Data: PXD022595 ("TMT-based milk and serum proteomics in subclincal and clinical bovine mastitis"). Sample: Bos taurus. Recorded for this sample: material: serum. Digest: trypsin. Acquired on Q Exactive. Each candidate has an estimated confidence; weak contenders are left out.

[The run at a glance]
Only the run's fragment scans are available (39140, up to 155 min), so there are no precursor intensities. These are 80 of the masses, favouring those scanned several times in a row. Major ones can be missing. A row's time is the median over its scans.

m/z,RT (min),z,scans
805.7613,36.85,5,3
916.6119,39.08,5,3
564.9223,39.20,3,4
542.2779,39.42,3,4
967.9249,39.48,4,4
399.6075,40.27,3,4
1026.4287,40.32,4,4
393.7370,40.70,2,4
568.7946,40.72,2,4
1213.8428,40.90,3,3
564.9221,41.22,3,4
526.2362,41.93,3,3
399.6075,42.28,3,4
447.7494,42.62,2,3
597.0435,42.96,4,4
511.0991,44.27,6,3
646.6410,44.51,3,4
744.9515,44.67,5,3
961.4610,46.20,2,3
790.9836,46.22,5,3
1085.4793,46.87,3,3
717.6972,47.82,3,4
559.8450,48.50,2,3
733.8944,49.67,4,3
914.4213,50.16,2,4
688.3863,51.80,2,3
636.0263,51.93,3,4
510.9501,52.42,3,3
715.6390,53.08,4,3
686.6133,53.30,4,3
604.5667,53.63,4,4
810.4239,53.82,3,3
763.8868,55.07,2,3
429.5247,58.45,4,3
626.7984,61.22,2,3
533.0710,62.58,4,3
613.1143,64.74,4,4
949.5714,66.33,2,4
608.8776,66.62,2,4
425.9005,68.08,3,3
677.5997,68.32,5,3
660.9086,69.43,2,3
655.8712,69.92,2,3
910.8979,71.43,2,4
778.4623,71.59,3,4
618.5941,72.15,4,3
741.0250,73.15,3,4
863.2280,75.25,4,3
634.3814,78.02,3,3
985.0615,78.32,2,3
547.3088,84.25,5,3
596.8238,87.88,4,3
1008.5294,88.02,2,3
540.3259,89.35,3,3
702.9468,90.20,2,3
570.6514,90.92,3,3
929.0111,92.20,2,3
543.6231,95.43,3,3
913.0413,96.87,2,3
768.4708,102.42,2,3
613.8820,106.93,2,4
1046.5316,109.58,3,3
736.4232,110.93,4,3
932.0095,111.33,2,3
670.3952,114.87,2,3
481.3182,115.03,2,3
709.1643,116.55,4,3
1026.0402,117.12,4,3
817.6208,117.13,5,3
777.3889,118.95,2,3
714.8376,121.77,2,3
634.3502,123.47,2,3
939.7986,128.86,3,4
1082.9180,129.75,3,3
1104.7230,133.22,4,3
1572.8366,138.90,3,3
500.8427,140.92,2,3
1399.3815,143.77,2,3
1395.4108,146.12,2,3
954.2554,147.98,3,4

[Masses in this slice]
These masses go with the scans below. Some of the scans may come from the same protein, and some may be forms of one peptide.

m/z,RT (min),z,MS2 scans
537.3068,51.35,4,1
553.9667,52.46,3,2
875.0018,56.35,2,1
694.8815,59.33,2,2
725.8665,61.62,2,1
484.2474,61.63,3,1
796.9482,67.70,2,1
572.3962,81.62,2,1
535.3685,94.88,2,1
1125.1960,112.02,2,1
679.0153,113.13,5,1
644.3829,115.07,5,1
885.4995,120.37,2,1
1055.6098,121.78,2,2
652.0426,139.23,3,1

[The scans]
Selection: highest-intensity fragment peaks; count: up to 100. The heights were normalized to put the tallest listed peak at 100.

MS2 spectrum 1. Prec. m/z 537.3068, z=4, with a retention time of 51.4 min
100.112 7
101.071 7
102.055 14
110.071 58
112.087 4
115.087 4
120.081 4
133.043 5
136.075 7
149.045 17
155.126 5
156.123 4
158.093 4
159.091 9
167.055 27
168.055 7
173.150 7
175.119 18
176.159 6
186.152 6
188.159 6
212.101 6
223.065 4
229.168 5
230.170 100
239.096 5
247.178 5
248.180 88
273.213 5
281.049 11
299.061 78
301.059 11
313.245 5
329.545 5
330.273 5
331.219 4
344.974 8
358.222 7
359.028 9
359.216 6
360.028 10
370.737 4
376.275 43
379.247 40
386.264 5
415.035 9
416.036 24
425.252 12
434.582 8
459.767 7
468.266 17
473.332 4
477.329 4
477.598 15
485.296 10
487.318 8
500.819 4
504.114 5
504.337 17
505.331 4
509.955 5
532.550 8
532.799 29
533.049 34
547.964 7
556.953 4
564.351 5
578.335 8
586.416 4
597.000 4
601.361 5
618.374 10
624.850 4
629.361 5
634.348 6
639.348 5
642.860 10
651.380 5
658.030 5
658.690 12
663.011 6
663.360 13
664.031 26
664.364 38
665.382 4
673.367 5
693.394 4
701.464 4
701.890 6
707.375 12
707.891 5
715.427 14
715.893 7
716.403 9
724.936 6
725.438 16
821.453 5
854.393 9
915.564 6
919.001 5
Annotated peaks: y1 = 376.275 | y2 = 504.337 | y3 = 618.374 | y4 = 715.427 | y4++ = 358.222 | b1 = 359.216 | b4+++ = 329.545 | b6++ = 651.380 | b6+++ = 434.582 | b7++ = 715.893 | b7+++ = 477.598 | b8+++ = 509.955 | b9++ = 821.453 | b9+++ = 547.964 | y3-NH3 = 601.361 | b4-NH3++ = 485.296 | b5-NH3++ = 578.335 | b6-NH3++ = 642.860 | b7-NH3++ = 707.375 | a1 = 331.219 | p-H2O++++ = 532.550 | p-NH3++++ = 532.799 | immonium Q = 101.071 | immonium E = 102.055 | immonium R-NH3 = 112.087 | immonium W = 159.091 | cleaved tag = 230.170 | p-NH3++++ isotope = 533.049
Candidate sequences:
#1 [+229.1629]-EK[+229.1629]NRWEEPNQK[+229.1629] picked at isotope +1 (99%)

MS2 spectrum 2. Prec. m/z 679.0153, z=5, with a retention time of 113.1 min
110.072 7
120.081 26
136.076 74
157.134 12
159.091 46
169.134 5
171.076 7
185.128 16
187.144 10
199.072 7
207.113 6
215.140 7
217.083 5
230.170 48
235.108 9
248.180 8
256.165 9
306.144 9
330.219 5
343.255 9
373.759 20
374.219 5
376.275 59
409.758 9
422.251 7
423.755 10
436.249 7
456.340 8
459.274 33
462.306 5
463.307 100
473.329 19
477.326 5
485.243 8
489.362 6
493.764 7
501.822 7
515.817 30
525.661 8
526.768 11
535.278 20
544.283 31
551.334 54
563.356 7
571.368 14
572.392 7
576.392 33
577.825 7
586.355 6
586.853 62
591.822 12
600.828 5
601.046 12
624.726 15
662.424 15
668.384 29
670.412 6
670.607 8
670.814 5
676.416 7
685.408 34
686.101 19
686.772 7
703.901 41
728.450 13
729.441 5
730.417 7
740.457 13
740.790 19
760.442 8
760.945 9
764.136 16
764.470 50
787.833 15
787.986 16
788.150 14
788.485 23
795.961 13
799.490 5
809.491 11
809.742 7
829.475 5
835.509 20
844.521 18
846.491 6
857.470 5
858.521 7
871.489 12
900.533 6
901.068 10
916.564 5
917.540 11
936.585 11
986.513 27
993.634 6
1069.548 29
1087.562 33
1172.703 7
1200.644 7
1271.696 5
Annotated peaks: y1 = 376.275 | y2 = 477.326 | y4++ = 373.759 | y10++ = 787.986 | y10+++ = 525.661 | y11++ = 844.521 | y11+++ = 563.356 | y12++ = 901.068 | y12+++ = 601.046 | y13++ = 936.585 | y13+++ = 624.726 | y14+++ = 662.424 | y15+++ = 686.101 | y16+++ = 740.457 | y17+++ = 764.136 | b4++ = 374.219 | b5 = 846.491 | b5++ = 423.755 | b6 = 917.540 | b6++ = 459.274 | b7++ = 515.817 | b8++ = 551.334 | b9 = 1172.703 | b9++ = 586.853 | b10++ = 668.384 | b11++ = 703.901 | b12++ = 760.442 | b13++ = 795.961 | y3-H2O = 572.392 | b4-NH3 = 730.417 | b5-NH3 = 829.475 | internal AI-CO = 157.134 | internal AI = 185.128 | internal LT-CO = 187.144 | internal AY-CO = 207.113 | internal LT = 215.140 | internal AY = 235.108 | internal AIA = 256.165 | internal AAY = 306.144 | immonium Y = 136.076 | cleaved tag = 230.170 | y16+++ isotope = 740.790 | b12++ isotope = 760.945 | y10++ isotope = 788.485
Candidate sequences:
#1 [+229.1629]-RPYTVAIAAYALALLGK[+229.1629]LEGDRLTK[+229.1629] (99%)

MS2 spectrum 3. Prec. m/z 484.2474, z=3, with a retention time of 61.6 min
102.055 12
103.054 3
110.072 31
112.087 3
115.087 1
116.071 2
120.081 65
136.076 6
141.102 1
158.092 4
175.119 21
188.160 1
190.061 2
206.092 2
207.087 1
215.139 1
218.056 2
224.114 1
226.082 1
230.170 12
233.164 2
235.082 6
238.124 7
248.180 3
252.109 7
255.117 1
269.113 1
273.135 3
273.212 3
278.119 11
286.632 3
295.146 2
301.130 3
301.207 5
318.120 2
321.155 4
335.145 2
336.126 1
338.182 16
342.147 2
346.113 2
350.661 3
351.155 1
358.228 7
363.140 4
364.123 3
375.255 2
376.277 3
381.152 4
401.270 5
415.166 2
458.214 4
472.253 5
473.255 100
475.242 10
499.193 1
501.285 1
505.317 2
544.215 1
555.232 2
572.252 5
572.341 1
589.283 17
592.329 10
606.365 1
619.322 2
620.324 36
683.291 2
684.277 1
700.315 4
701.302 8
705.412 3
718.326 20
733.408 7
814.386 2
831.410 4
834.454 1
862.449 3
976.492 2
Annotated peaks: y1 = 175.119 | y2 = 338.182 | y3 = 475.242 | y3++ = 238.124 | y4 = 589.283 | y4++ = 295.146 | y5 = 718.326 | y6 = 831.410 | b1 = 301.207 | b2 = 358.228 | b3 = 473.255 | b4 = 620.324 | b5 = 733.408 | b6 = 862.449 | b7 = 976.492 | y1-NH3 = 158.092 | y2-NH3 = 321.155 | y3-NH3 = 458.214 | y4-NH3 = 572.252 | y4-NH3++ = 286.632 | y5-H2O = 700.315 | y5-NH3 = 701.302 | y5-H2O++ = 350.661 | y5-NH3++ = 351.155 | y6-NH3 = 814.386 | a1 = 273.212 | a4 = 592.329 | a5 = 705.412 | a6 = 834.454 | internal NH-CO = 224.114 | internal NH = 252.109 | internal HY-CO = 273.135 | internal HY = 301.130 | internal ENH-H2O = 363.140 | internal ENH = 381.152 | internal ENHY = 544.215 | immonium E = 102.055 | immonium H = 110.072 | immonium R-NH3 = 112.087 | immonium F = 120.081 | immonium Y = 136.076 | cleaved tag = 230.170
Candidate sequences:
#1 [+229.1629]-AGDFLENHYR (99%)

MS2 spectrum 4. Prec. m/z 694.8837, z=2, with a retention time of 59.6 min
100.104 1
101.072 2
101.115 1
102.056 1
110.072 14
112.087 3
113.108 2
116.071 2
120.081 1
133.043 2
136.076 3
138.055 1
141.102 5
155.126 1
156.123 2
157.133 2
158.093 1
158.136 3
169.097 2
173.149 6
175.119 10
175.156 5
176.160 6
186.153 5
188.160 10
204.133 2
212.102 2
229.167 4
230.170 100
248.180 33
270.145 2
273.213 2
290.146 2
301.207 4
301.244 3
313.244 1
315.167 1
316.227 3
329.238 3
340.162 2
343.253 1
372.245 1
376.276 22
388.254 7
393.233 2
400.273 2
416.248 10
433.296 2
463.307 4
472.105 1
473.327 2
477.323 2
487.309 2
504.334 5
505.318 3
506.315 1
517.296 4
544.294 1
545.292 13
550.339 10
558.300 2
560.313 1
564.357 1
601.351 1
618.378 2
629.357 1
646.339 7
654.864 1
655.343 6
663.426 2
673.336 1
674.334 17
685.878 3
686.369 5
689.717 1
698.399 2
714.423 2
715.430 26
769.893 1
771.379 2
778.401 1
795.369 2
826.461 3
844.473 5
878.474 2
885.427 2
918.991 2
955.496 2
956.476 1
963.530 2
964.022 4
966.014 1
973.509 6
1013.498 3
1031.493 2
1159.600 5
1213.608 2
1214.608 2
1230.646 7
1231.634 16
Annotated peaks: y1 = 376.276 | y2 = 504.334 | y3 = 618.378 | y4 = 715.430 | y5 = 844.473 | y6 = 973.509 | b1 = 416.248 | b2 = 545.292 | b3 = 674.334 | b4 = 771.379 | b5 = 885.427 | b6 = 1013.498 | y2-NH3 = 487.309 | y3-NH3 = 601.351 | y4-NH3 = 698.399 | y5-H2O = 826.461 | y6-H2O = 955.496 | a1 = 388.254 | a2 = 517.296 | a3 = 646.339 | p-H2O++ = 685.878 | p-NH3++ = 686.369 | internal PNQ = 340.162 | immonium Q = 101.072 | immonium E = 102.056 | cleaved tag = 230.170
Candidate sequences:
#1 [+229.1629]-WEEPNQK[+229.1629] (99%)

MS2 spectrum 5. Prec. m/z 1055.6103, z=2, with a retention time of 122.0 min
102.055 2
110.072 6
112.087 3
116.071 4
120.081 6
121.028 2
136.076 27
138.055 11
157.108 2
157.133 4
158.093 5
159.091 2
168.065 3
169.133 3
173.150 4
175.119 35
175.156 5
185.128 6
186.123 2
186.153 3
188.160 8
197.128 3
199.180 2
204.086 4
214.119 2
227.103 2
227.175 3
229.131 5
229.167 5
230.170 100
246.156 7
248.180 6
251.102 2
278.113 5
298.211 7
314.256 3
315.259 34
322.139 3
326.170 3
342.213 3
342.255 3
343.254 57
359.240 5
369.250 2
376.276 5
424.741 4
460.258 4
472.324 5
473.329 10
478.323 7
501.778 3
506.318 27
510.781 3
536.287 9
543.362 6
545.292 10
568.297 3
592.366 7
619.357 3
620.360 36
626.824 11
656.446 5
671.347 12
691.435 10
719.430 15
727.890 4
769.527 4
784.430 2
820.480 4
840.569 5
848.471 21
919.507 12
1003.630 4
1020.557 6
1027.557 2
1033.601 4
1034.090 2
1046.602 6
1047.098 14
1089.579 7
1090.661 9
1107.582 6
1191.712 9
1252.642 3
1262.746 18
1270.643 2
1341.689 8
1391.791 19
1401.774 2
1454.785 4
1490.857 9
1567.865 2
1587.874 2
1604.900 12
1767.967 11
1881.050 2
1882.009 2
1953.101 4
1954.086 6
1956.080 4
Annotated peaks: y1 = 175.119 | y2 = 246.156 | y3 = 359.240 | y4 = 472.324 | y5 = 543.362 | y6 = 656.446 | y7 = 769.527 | y8 = 840.569 | y9 = 1003.630 | y10 = 1090.661 | y11 = 1191.712 | y12 = 1262.746 | y13 = 1391.791 | y14 = 1490.857 | y15 = 1604.900 | y16 = 1767.967 | b1 = 343.254 | b2 = 506.318 | b3 = 620.360 | b4 = 719.430 | b5 = 848.471 | b6 = 919.507 | b7 = 1020.557 | b8 = 1107.582 | b9 = 1270.643 | b10 = 1341.689 | b11 = 1454.785 | b12 = 1567.865 | y1-H2O = 157.108 | y1-NH3 = 158.093 | y2-NH3 = 229.131 | y3-NH3 = 342.213 | y15-NH3 = 1587.874 | b8-H2O = 1089.579 | b9-H2O = 1252.642 | a1 = 315.259 | a2 = 478.323 | a3 = 592.366 | a4 = 691.435 | a5 = 820.480 | p-H2O++ = 1046.602 | p-NH3++ = 1047.098 | internal AL-CO = 157.133 | internal AL = 185.128 | internal NV-CO = 186.123 | internal LL-CO = 199.180 | internal NV = 214.119 | internal LL = 227.175 | internal SY = 251.102 | internal YN = 278.113 | internal ALL = 298.211 | internal SYA = 322.139 | internal ALLA = 369.250 | immonium E = 102.055 | immonium R-NH3 = 112.087 | immonium Y = 136.076 | cleaved tag = 230.170
Candidate sequences:
#1 [+229.1629]-LYNVEATSYALLALLAR (99%)

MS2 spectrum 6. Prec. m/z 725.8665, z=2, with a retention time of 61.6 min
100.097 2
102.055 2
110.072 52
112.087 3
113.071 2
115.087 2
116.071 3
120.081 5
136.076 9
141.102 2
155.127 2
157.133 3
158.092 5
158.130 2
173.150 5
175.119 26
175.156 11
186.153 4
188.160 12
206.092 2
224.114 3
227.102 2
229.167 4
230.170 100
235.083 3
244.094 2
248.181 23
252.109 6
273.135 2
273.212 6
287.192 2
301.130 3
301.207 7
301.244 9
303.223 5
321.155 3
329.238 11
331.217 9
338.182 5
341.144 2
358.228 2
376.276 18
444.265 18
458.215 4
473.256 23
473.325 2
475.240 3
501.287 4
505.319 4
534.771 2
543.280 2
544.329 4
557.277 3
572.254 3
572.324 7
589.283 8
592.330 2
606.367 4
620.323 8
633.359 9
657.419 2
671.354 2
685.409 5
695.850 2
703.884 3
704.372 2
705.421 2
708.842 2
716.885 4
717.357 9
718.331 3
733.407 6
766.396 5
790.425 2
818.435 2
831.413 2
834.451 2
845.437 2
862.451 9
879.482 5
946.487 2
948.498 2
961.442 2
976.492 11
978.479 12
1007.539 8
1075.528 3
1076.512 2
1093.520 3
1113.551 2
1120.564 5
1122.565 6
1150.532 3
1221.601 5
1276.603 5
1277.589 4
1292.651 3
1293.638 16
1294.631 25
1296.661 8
Same neutral mass as scan 3, in a different charge state and at about the same time. Shared peaks include that scan's b6, b7, y1, y2, y3, y4, y5 and y6.
Annotated peaks: y1 = 175.119 | y2 = 338.182 | y3 = 475.240 | y4 = 589.283 | y5 = 718.331 | y6 = 831.413 | y7 = 978.479 | y9 = 1150.532 | b1 = 301.207 | b2 = 358.228 | b3 = 473.256 | b4 = 620.323 | b5 = 733.407 | b6 = 862.451 | b7 = 976.492 | b8 = 1113.551 | b8++ = 557.277 | b9 = 1276.603 | y1-NH3 = 158.092 | y2-NH3 = 321.155 | y3-NH3 = 458.215 | y4-NH3 = 572.254 | a1 = 273.212 | a4 = 592.330 | a6 = 834.451 | a7 = 948.498 | p-NH3++ = 717.357 | immonium E = 102.055 | immonium H = 110.072 | immonium R-NH3 = 112.087 | immonium F = 120.081 | immonium Y = 136.076 | cleaved tag = 230.170
Candidate sequences:
#1 [+229.1629]-AGDFLENHYR (99%)
Apparently also in the isolation window: [+229.1629]-VDGALC[+57.0215]TEK[+229.1629] (2+, m/z 725.90): y1 = 376.276 | b2 = 444.265 | b3 = 501.287 | y2 = 505.319 | b4 = 572.324 | y3 = 606.367 | b5 = 685.409 | y4 = 766.396 | b6 = 845.437 | y5 = 879.482 | b7 = 946.487 | y7 = 1007.539 | b8 = 1075.528 | y8 = 1122.565

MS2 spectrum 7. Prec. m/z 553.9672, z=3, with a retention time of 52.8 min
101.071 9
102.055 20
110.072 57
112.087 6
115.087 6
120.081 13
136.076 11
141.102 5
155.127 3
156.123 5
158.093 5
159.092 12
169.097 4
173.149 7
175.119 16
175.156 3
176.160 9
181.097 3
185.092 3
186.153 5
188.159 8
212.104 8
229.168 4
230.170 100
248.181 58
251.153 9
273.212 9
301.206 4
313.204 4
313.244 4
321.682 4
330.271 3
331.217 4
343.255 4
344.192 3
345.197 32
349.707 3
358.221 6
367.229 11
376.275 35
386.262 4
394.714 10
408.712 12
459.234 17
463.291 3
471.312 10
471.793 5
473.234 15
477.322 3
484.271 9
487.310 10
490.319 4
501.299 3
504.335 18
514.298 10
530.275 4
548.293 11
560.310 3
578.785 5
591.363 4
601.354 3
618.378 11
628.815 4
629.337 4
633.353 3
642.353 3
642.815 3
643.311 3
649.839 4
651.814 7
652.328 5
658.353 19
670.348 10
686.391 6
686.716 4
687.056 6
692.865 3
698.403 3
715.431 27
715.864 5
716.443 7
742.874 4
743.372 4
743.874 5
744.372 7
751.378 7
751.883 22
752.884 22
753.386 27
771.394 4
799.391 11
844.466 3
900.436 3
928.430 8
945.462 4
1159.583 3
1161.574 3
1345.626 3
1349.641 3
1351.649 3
Compared with scan 4, this peptide measures about 271.13 Da heavier. Recurring here: scan 4's y1, y2, y3, y4 and y5. Shifted by that mass: that scan's b3 to 945.462 (b5 here).
Annotated peaks: y1 = 376.275 | y2 = 504.335 | y3 = 618.378 | y4 = 715.431 | y4++ = 358.221 | y5 = 844.466 | y7 = 1159.583 | y8++ = 658.353 | b1 = 345.197 | b2 = 501.299 | b2++ = 251.153 | b3++ = 344.192 | b4++ = 408.712 | b5 = 945.462 | b5++ = 473.234 | b7++ = 578.785 | b8++ = 642.815 | y2-NH3 = 487.310 | y3-NH3 = 601.354 | y4-NH3 = 698.403 | y4-NH3++ = 349.707 | y8-NH3++ = 649.839 | b2-NH3 = 484.271 | b3-NH3 = 670.348 | b4-NH3 = 799.391 | b5-NH3 = 928.430 | p-NH3+++ = 548.293 | immonium Q = 101.071 | immonium E = 102.055 | immonium R-NH3 = 112.087 | immonium W = 159.092 | cleaved tag = 230.170 | b8++ isotope = 643.311
Candidate sequences:
#1 [+229.1629]-N[+0.9840]RWEEPNQK[+229.1629] (99%)

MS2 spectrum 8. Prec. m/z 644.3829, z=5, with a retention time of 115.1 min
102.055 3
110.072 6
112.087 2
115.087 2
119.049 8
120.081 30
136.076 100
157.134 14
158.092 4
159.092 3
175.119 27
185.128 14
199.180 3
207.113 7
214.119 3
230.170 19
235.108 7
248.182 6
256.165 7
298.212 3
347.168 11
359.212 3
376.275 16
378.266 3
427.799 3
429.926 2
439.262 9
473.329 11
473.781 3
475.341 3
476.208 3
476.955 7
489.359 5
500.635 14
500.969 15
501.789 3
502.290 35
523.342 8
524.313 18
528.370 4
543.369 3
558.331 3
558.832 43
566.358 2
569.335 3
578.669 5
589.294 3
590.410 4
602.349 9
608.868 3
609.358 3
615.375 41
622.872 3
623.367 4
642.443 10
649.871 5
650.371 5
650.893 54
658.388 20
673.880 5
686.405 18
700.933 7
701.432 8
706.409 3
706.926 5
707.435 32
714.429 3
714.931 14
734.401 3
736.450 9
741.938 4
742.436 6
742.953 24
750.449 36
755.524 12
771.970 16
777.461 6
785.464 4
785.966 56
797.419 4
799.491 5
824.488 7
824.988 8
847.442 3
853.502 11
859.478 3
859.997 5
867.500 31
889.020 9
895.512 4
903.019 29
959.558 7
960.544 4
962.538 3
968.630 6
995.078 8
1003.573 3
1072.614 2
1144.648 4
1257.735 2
Annotated peaks: y1 = 175.119 | y3 = 347.168 | y4 = 476.208 | y5 = 589.294 | y6++ = 473.781 | y7 = 1003.573 | y7++ = 502.290 | y8++ = 558.832 | y9++ = 615.375 | y10++ = 650.893 | y11++ = 707.435 | y12++ = 742.953 | y13++ = 824.488 | y14++ = 859.997 | b1 = 359.212 | b8++ = 622.872 | b9++ = 658.388 | b9+++ = 439.262 | b10++ = 714.931 | b10+++ = 476.955 | b11++ = 750.449 | b11+++ = 500.635 | b12++ = 785.966 | b12+++ = 524.313 | b13++ = 867.500 | b13+++ = 578.669 | b14++ = 903.019 | b14+++ = 602.349 | b15++ = 959.558 | b16++ = 995.078 | y1-NH3 = 158.092 | b9-NH3++ = 649.871 | b11-NH3++ = 741.938 | b12-NH3++ = 777.461 | internal AI-CO = 157.134 | internal AI = 185.128 | internal AY-CO = 207.113 | internal AY = 235.108 | internal AIA = 256.165 | internal LAL = 298.212 | internal LRRP = 523.342 | internal LGK[+229.1629] = 528.370 | immonium E = 102.055 | immonium R-NH3 = 112.087 | immonium Y = 136.076 | cleaved tag = 230.170 | b11+++ isotope = 500.969 | b9-NH3++ isotope = 650.371 | b11-NH3++ isotope = 742.436 | y13++ isotope = 824.988
Candidate sequences:
#1 [+229.1629]-ELRRPYTVAIAAYALALLGK[+229.1629]LEGDR (99%)

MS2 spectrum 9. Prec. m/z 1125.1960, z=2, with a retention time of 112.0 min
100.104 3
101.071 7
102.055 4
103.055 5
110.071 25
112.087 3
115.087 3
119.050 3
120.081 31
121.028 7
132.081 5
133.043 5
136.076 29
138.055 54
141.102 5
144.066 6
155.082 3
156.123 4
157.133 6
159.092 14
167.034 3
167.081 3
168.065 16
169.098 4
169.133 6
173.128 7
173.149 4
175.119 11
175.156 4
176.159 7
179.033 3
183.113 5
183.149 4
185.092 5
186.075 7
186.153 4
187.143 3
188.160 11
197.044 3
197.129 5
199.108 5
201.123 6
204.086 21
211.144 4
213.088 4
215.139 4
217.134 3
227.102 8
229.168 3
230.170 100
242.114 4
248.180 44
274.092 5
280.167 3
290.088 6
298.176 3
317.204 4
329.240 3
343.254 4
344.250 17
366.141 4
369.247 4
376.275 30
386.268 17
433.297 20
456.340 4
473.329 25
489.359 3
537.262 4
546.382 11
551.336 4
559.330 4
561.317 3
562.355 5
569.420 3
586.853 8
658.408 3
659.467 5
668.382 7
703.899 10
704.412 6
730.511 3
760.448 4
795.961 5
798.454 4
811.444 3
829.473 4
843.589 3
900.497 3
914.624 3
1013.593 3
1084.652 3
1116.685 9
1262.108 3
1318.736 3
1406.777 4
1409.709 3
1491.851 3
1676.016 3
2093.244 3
Compared with scan 2, this peptide measures about 1141.66 Da lighter. The peaks in common include scan 2's b8++, b9++, b10++, b11++, b12++, b13++ and y1.
Annotated peaks: y1 = 376.275 | y2 = 433.297 | y3 = 546.382 | y4 = 659.467 | y5 = 730.511 | y6 = 843.589 | y7 = 914.624 | b1 = 386.268 | b8++ = 551.336 | b9++ = 586.853 | b10++ = 668.382 | b11 = 1406.777 | b11++ = 703.899 | b12++ = 760.448 | b13++ = 795.961 | y11-NH3++ = 658.408 | b5-NH3 = 829.473 | b6-NH3 = 900.497 | b7-NH3 = 1013.593 | b8-NH3 = 1084.652 | b10-NH3 = 1318.736 | p-NH3++ = 1116.685 | internal ALAL = 369.247 | immonium R-NH3 = 112.087 | immonium Y = 136.076 | cleaved tag = 230.170
Candidate sequences:
#1 [+229.1629]-RPYTVAIAAYALALLGK[+229.1629] (99%)

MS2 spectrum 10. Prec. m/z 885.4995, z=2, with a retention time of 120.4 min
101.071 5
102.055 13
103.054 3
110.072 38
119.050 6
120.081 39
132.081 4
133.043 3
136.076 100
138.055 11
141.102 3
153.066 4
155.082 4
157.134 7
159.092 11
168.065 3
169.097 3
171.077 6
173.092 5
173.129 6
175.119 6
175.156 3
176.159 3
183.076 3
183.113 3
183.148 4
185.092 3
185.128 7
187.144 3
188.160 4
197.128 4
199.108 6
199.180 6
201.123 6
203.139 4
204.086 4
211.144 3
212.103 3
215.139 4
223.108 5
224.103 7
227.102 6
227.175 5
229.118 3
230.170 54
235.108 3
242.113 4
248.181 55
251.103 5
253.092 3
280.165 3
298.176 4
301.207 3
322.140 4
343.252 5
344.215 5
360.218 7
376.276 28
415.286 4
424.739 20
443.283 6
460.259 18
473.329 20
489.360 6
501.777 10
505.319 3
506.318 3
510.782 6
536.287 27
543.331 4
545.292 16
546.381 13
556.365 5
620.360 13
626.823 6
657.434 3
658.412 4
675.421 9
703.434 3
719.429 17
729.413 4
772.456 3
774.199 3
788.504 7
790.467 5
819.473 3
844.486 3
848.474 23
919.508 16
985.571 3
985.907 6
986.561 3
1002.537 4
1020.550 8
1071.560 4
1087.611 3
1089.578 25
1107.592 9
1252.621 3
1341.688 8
Relative to scan 5, the neutral mass is about 340.22 Da lighter. Shared peaks include scan 5's b2, b3, b4, b5, b6, b7, b8 and b10. Moved by the same mass: that scan's y5 to 203.139 (y2 here).
Annotated peaks: y2 = 203.139 | b1 = 343.252 | b2 = 506.318 | b3 = 620.360 | b4 = 719.429 | b5 = 848.474 | b6 = 919.508 | b7 = 1020.550 | b8 = 1107.592 | b10 = 1341.688 | y2-H2O = 185.128 | b7-H2O = 1002.537 | b8-H2O = 1089.578 | internal SYA = 322.140 | immonium E = 102.055 | immonium Y = 136.076 | cleaved tag = 230.170
Candidate sequences:
#1 [+229.1629]-LYNVEATSYALLAL (99%)

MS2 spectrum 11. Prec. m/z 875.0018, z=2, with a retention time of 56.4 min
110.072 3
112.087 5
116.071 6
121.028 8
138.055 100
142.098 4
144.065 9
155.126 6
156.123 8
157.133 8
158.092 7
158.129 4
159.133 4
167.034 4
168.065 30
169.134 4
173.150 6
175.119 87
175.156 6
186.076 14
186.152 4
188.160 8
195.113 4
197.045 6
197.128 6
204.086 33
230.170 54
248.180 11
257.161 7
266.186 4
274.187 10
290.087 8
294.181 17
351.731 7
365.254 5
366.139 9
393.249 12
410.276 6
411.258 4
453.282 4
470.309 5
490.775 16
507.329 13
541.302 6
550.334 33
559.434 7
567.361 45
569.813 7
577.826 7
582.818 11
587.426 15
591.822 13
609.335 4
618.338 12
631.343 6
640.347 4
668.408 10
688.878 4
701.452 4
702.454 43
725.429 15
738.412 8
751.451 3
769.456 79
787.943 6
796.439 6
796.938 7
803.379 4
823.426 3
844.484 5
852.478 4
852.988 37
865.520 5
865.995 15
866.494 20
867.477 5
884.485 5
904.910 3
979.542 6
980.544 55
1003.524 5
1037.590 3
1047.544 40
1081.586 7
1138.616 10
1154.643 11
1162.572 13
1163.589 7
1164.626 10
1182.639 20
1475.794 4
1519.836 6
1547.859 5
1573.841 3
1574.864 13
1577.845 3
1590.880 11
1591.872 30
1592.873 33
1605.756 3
Annotated peaks: y1 = 175.119 | y2 = 274.187 | y4 = 470.309 | y5 = 567.361 | y6 = 668.408 | y7 = 769.456 | y8 = 884.485 | y9 = 1047.544 | y10 = 1162.572 | b1 = 587.426 | b2 = 702.454 | b3 = 865.520 | b4 = 980.544 | b5 = 1081.586 | b5++ = 541.302 | b6 = 1182.639 | b6++ = 591.822 | b7++ = 640.347 | b8++ = 688.878 | b9 = 1475.794 | b9++ = 738.412 | b10 = 1574.864 | b10++ = 787.943 | y1-NH3 = 158.092 | y2-NH3 = 257.161 | y4-NH3 = 453.282 | y5-NH3 = 550.334 | y7-H2O = 751.451 | b6-H2O = 1164.626 | b6-H2O++ = 582.818 | b7-H2O++ = 631.343 | a1 = 559.434 | a6 = 1154.643 | p-H2O++ = 865.995 | p-NH3++ = 866.494 | internal PV-CO = 169.134 | internal PP = 195.113 | internal PV = 197.128 | internal PPV = 294.181 | internal PPVV = 393.249 | immonium R-NH3 = 112.087 | cleaved tag = 230.170
Candidate sequences:
#1 [+229.1629]-K[+229.1629]DYDTTPPVVR (99%)

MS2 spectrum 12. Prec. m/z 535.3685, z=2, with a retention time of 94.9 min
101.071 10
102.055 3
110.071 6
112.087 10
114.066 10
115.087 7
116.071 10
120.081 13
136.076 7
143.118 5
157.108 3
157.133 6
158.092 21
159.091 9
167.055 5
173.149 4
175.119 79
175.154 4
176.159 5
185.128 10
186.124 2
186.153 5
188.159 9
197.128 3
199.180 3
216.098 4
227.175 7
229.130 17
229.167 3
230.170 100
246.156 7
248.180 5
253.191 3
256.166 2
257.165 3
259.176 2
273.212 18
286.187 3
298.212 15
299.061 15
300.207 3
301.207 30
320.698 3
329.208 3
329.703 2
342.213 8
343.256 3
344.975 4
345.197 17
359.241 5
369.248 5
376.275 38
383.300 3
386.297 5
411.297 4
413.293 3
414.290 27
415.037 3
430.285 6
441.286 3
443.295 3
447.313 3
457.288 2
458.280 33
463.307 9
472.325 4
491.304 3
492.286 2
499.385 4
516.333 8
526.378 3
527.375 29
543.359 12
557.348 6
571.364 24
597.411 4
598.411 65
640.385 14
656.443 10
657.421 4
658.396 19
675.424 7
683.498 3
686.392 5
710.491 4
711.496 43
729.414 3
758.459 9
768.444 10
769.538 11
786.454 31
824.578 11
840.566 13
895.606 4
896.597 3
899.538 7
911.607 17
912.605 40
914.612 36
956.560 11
Against scan 5, the neutral mass is about 1040.48 Da lighter. The peaks in common include that scan's y1, y2, y3, y4, y5 and y6. Moved by the same mass: scan 5's b10 to 301.207 (b1 here), b11 to 414.290 (b2 here), b12 to 527.375 (b3 here).
Annotated peaks: y1 = 175.119 | y2 = 246.156 | y3 = 359.241 | y4 = 472.325 | y5 = 543.359 | y6 = 656.443 | b1 = 301.207 | b2 = 414.290 | b3 = 527.375 | b4 = 598.411 | b5 = 711.496 | b6 = 824.578 | y1-H2O = 157.108 | y1-NH3 = 158.092 | y2-NH3 = 229.130 | y3-NH3 = 342.213 | a1 = 273.212 | a2 = 386.297 | a3 = 499.385 | a5 = 683.498 | internal LLA = 298.212 | internal ALLA = 369.248 | internal LLAL = 411.297 | immonium R-NH3 = 112.087 | cleaved tag = 230.170
Candidate sequences:
#1 [+229.1629]-ALLALLAR (99%)

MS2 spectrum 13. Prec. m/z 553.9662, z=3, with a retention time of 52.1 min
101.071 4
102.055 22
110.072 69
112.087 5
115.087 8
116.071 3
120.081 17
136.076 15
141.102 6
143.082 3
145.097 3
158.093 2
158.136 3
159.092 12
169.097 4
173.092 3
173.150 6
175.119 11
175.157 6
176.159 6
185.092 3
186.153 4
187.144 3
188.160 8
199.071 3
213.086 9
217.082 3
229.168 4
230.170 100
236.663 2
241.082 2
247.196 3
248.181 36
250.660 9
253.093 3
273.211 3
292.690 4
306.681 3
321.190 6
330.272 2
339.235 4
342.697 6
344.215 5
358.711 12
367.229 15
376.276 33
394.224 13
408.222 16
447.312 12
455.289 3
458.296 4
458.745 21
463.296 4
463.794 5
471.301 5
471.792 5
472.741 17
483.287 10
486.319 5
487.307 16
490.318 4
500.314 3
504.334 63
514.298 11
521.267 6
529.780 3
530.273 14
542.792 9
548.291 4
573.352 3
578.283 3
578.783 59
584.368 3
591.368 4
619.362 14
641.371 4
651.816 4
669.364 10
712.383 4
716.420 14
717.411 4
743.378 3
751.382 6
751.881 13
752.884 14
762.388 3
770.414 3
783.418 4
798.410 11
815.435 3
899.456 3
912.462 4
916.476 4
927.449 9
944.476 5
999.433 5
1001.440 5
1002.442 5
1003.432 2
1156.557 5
Same precursor as scan 7. A modification may sit on another residue here, which would move the fragments between the two sites. The peaks in common include scan 7's b7++, y1 and y2.
Annotated peaks: y1 = 376.276 | y2 = 504.334 | y3 = 619.362 | y4 = 716.420 | y4++ = 358.711 | b1 = 344.215 | b2 = 500.314 | b2++ = 250.660 | b4 = 815.435 | b4++ = 408.222 | b5 = 944.476 | b5++ = 472.741 | b6++ = 521.267 | b7 = 1156.557 | b7++ = 578.783 | y2-NH3 = 487.307 | b2-NH3 = 483.287 | b3-NH3 = 669.364 | b4-NH3 = 798.410 | b5-NH3 = 927.449 | p-NH3+++ = 548.291 | immonium Q = 101.071 | immonium E = 102.055 | immonium R-NH3 = 112.087 | immonium W = 159.092 | cleaved tag = 230.170
Candidate sequences:
#1 [+229.1629]-NRWEEPN[+0.9840]QK[+229.1629] (99%)

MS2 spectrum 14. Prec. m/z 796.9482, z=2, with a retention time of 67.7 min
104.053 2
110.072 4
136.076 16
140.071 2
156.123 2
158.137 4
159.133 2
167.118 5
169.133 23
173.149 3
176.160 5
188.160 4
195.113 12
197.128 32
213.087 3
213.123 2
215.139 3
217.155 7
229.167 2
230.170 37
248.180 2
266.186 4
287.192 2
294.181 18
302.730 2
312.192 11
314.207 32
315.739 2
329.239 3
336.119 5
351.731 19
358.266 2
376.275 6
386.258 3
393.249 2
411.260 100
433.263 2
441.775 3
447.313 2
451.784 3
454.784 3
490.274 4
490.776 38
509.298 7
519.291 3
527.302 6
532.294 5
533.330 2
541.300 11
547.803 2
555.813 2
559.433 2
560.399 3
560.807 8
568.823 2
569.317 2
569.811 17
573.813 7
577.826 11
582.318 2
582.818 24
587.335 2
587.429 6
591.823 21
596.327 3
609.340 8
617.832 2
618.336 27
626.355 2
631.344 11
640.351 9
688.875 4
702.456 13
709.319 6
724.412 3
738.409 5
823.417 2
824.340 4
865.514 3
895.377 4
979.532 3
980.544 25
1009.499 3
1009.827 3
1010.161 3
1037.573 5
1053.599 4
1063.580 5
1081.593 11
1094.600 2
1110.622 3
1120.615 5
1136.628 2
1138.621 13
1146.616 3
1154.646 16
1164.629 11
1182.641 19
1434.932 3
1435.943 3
Against scan 11, the neutral mass is about 156.11 Da lighter. Recurring here: scan 11's b4, b5, b5++, b6, b6++, b7++, b8++ and b9++. Moved by the same mass: scan 11's y4 to 314.207 (y3 here), y5 to 411.260 (y4 here).
Annotated peaks: y2 = 217.155 | y3 = 314.207 | y4 = 411.260 | b1 = 587.429 | b2 = 702.456 | b3 = 865.514 | b4 = 980.544 | b5 = 1081.593 | b5++ = 541.300 | b6 = 1182.641 | b6++ = 591.823 | b7++ = 640.351 | b8++ = 688.875 | b9++ = 738.409 | y4-H2O = 393.249 | b5-H2O = 1063.580 | b5-H2O++ = 532.294 | b6-H2O = 1164.629 | b6-H2O++ = 582.818 | b7-H2O++ = 631.344 | a1 = 559.433 | a5 = 1053.599 | a6 = 1154.646 | internal PP-CO = 167.118 | internal PV-CO = 169.133 | internal PP = 195.113 | internal PV = 197.128 | internal PPV = 294.181 | immonium Y = 136.076 | cleaved tag = 230.170
Candidate sequences:
#1 [+229.1629]-K[+229.1629]DYDTTPPVV (99%)

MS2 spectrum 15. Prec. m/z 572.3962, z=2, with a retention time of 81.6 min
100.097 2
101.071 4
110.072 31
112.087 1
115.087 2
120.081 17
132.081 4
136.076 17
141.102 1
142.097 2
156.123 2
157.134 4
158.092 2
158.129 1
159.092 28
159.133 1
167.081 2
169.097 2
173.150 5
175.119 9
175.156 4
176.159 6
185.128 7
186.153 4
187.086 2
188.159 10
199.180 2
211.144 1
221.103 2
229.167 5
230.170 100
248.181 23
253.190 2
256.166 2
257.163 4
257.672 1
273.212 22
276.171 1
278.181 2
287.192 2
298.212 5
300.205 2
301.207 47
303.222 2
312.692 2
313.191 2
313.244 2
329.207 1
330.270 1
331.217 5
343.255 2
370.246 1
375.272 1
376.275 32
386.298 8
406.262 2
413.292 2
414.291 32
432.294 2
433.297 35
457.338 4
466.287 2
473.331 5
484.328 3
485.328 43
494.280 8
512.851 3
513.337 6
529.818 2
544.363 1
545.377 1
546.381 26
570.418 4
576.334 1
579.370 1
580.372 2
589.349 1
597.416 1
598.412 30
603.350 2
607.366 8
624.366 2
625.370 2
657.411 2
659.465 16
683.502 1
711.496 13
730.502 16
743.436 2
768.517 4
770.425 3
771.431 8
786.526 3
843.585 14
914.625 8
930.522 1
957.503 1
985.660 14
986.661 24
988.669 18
Against scan 9, the neutral mass is about 1105.60 Da lighter. Recurring here: scan 9's y1, y2, y3, y4, y5 and y6.
Annotated peaks: y1 = 376.275 | y2 = 433.297 | y3 = 546.381 | y4 = 659.465 | y5 = 730.502 | y6 = 843.585 | b1 = 301.207 | b2 = 414.291 | b3 = 485.328 | b4 = 598.412 | b5 = 711.496 | b6 = 768.517 | a1 = 273.212 | a2 = 386.298 | a3 = 457.338 | a4 = 570.418 | a5 = 683.502 | internal LA-CO = 157.134 | internal LA = 185.128 | internal LAL = 298.212 | cleaved tag = 230.170
Candidate sequences:
#1 [+229.1629]-ALALLGK[+229.1629] (99%)

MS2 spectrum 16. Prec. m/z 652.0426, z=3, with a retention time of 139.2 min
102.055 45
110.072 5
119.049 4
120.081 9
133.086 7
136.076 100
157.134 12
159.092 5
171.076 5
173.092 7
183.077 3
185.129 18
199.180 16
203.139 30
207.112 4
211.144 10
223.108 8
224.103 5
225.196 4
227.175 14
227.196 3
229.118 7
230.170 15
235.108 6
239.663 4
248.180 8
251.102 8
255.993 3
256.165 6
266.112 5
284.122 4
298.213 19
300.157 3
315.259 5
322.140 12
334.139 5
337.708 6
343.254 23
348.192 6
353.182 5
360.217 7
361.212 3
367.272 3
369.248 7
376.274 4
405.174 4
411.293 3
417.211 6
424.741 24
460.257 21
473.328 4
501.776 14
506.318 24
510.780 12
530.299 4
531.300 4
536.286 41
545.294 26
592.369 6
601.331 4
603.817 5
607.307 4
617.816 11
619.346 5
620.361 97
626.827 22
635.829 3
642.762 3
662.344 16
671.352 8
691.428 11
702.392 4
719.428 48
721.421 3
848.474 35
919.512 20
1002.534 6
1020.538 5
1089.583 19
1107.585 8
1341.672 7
Relative to scan 5, this peptide measures about 156.10 Da lighter. The peaks in common include scan 5's b1, b2, b3, b4, b5, b6, b8 and b10. Shifted by that mass: that scan's y3 to 203.139 (y2 here).
Annotated peaks: y2 = 203.139 | b1 = 343.254 | b2 = 506.318 | b3 = 620.361 | b4 = 719.428 | b5 = 848.474 | b6 = 919.512 | b8 = 1107.585 | b10 = 1341.672 | y2-H2O = 185.129 | y3-H2O = 298.213 | y4-H2O = 369.248 | b7-H2O = 1002.534 | b8-H2O = 1089.583 | a1 = 315.259 | a3 = 592.369 | internal AT = 173.092 | internal LL-CO = 199.180 | internal YA-CO = 207.112 | internal SY-CO = 223.108 | internal LL = 227.175 | internal VE = 229.118 | internal YA = 235.108 | internal SY = 251.102 | internal VEA = 300.157 | internal SYA = 322.140 | internal YAL = 348.192 | immonium E = 102.055 | immonium Y = 136.076 | cleaved tag = 230.170
Candidate sequences:
#1 [+229.1629]-LYNVEATSYALLALLA (99%)

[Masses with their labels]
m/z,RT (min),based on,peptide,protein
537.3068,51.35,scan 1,[+229.1629]-EK[+229.1629]NRWEEPNQK[+229.1629] picked at isotope +1,C3
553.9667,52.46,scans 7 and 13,[+229.1629]-N[+0.9840]RWEEPNQK[+229.1629],C3
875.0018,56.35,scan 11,[+229.1629]-K[+229.1629]DYDTTPPVVR,C3
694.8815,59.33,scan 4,[+229.1629]-WEEPNQK[+229.1629],C3
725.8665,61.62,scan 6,[+229.1629]-AGDFLENHYR,C3
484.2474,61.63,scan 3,[+229.1629]-AGDFLENHYR,C3
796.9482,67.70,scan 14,[+229.1629]-K[+229.1629]DYDTTPPVV,C3
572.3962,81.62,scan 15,[+229.1629]-ALALLGK[+229.1629],C3
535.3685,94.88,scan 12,[+229.1629]-ALLALLAR,C3
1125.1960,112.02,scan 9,[+229.1629]-RPYTVAIAAYALALLGK[+229.1629],C3
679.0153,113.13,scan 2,[+229.1629]-RPYTVAIAAYALALLGK[+229.1629]LEGDRLTK[+229.1629],C3
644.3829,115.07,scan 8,[+229.1629]-ELRRPYTVAIAAYALALLGK[+229.1629]LEGDR,C3
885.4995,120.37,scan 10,[+229.1629]-LYNVEATSYALLAL,C3
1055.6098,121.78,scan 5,[+229.1629]-LYNVEATSYALLALLAR,C3
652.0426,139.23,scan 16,[+229.1629]-LYNVEATSYALLALLA,C3

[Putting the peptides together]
- Scans 1, 2, 3, 4, 5, 6, 7, 8, 9, 10, 11, 12, 13, 14, 15 and 16: 14 peptides of Complement C3 (C3, Q2UVX4). These scans cover residues 1171-1208 and 1215-1253 of its 1661 residues.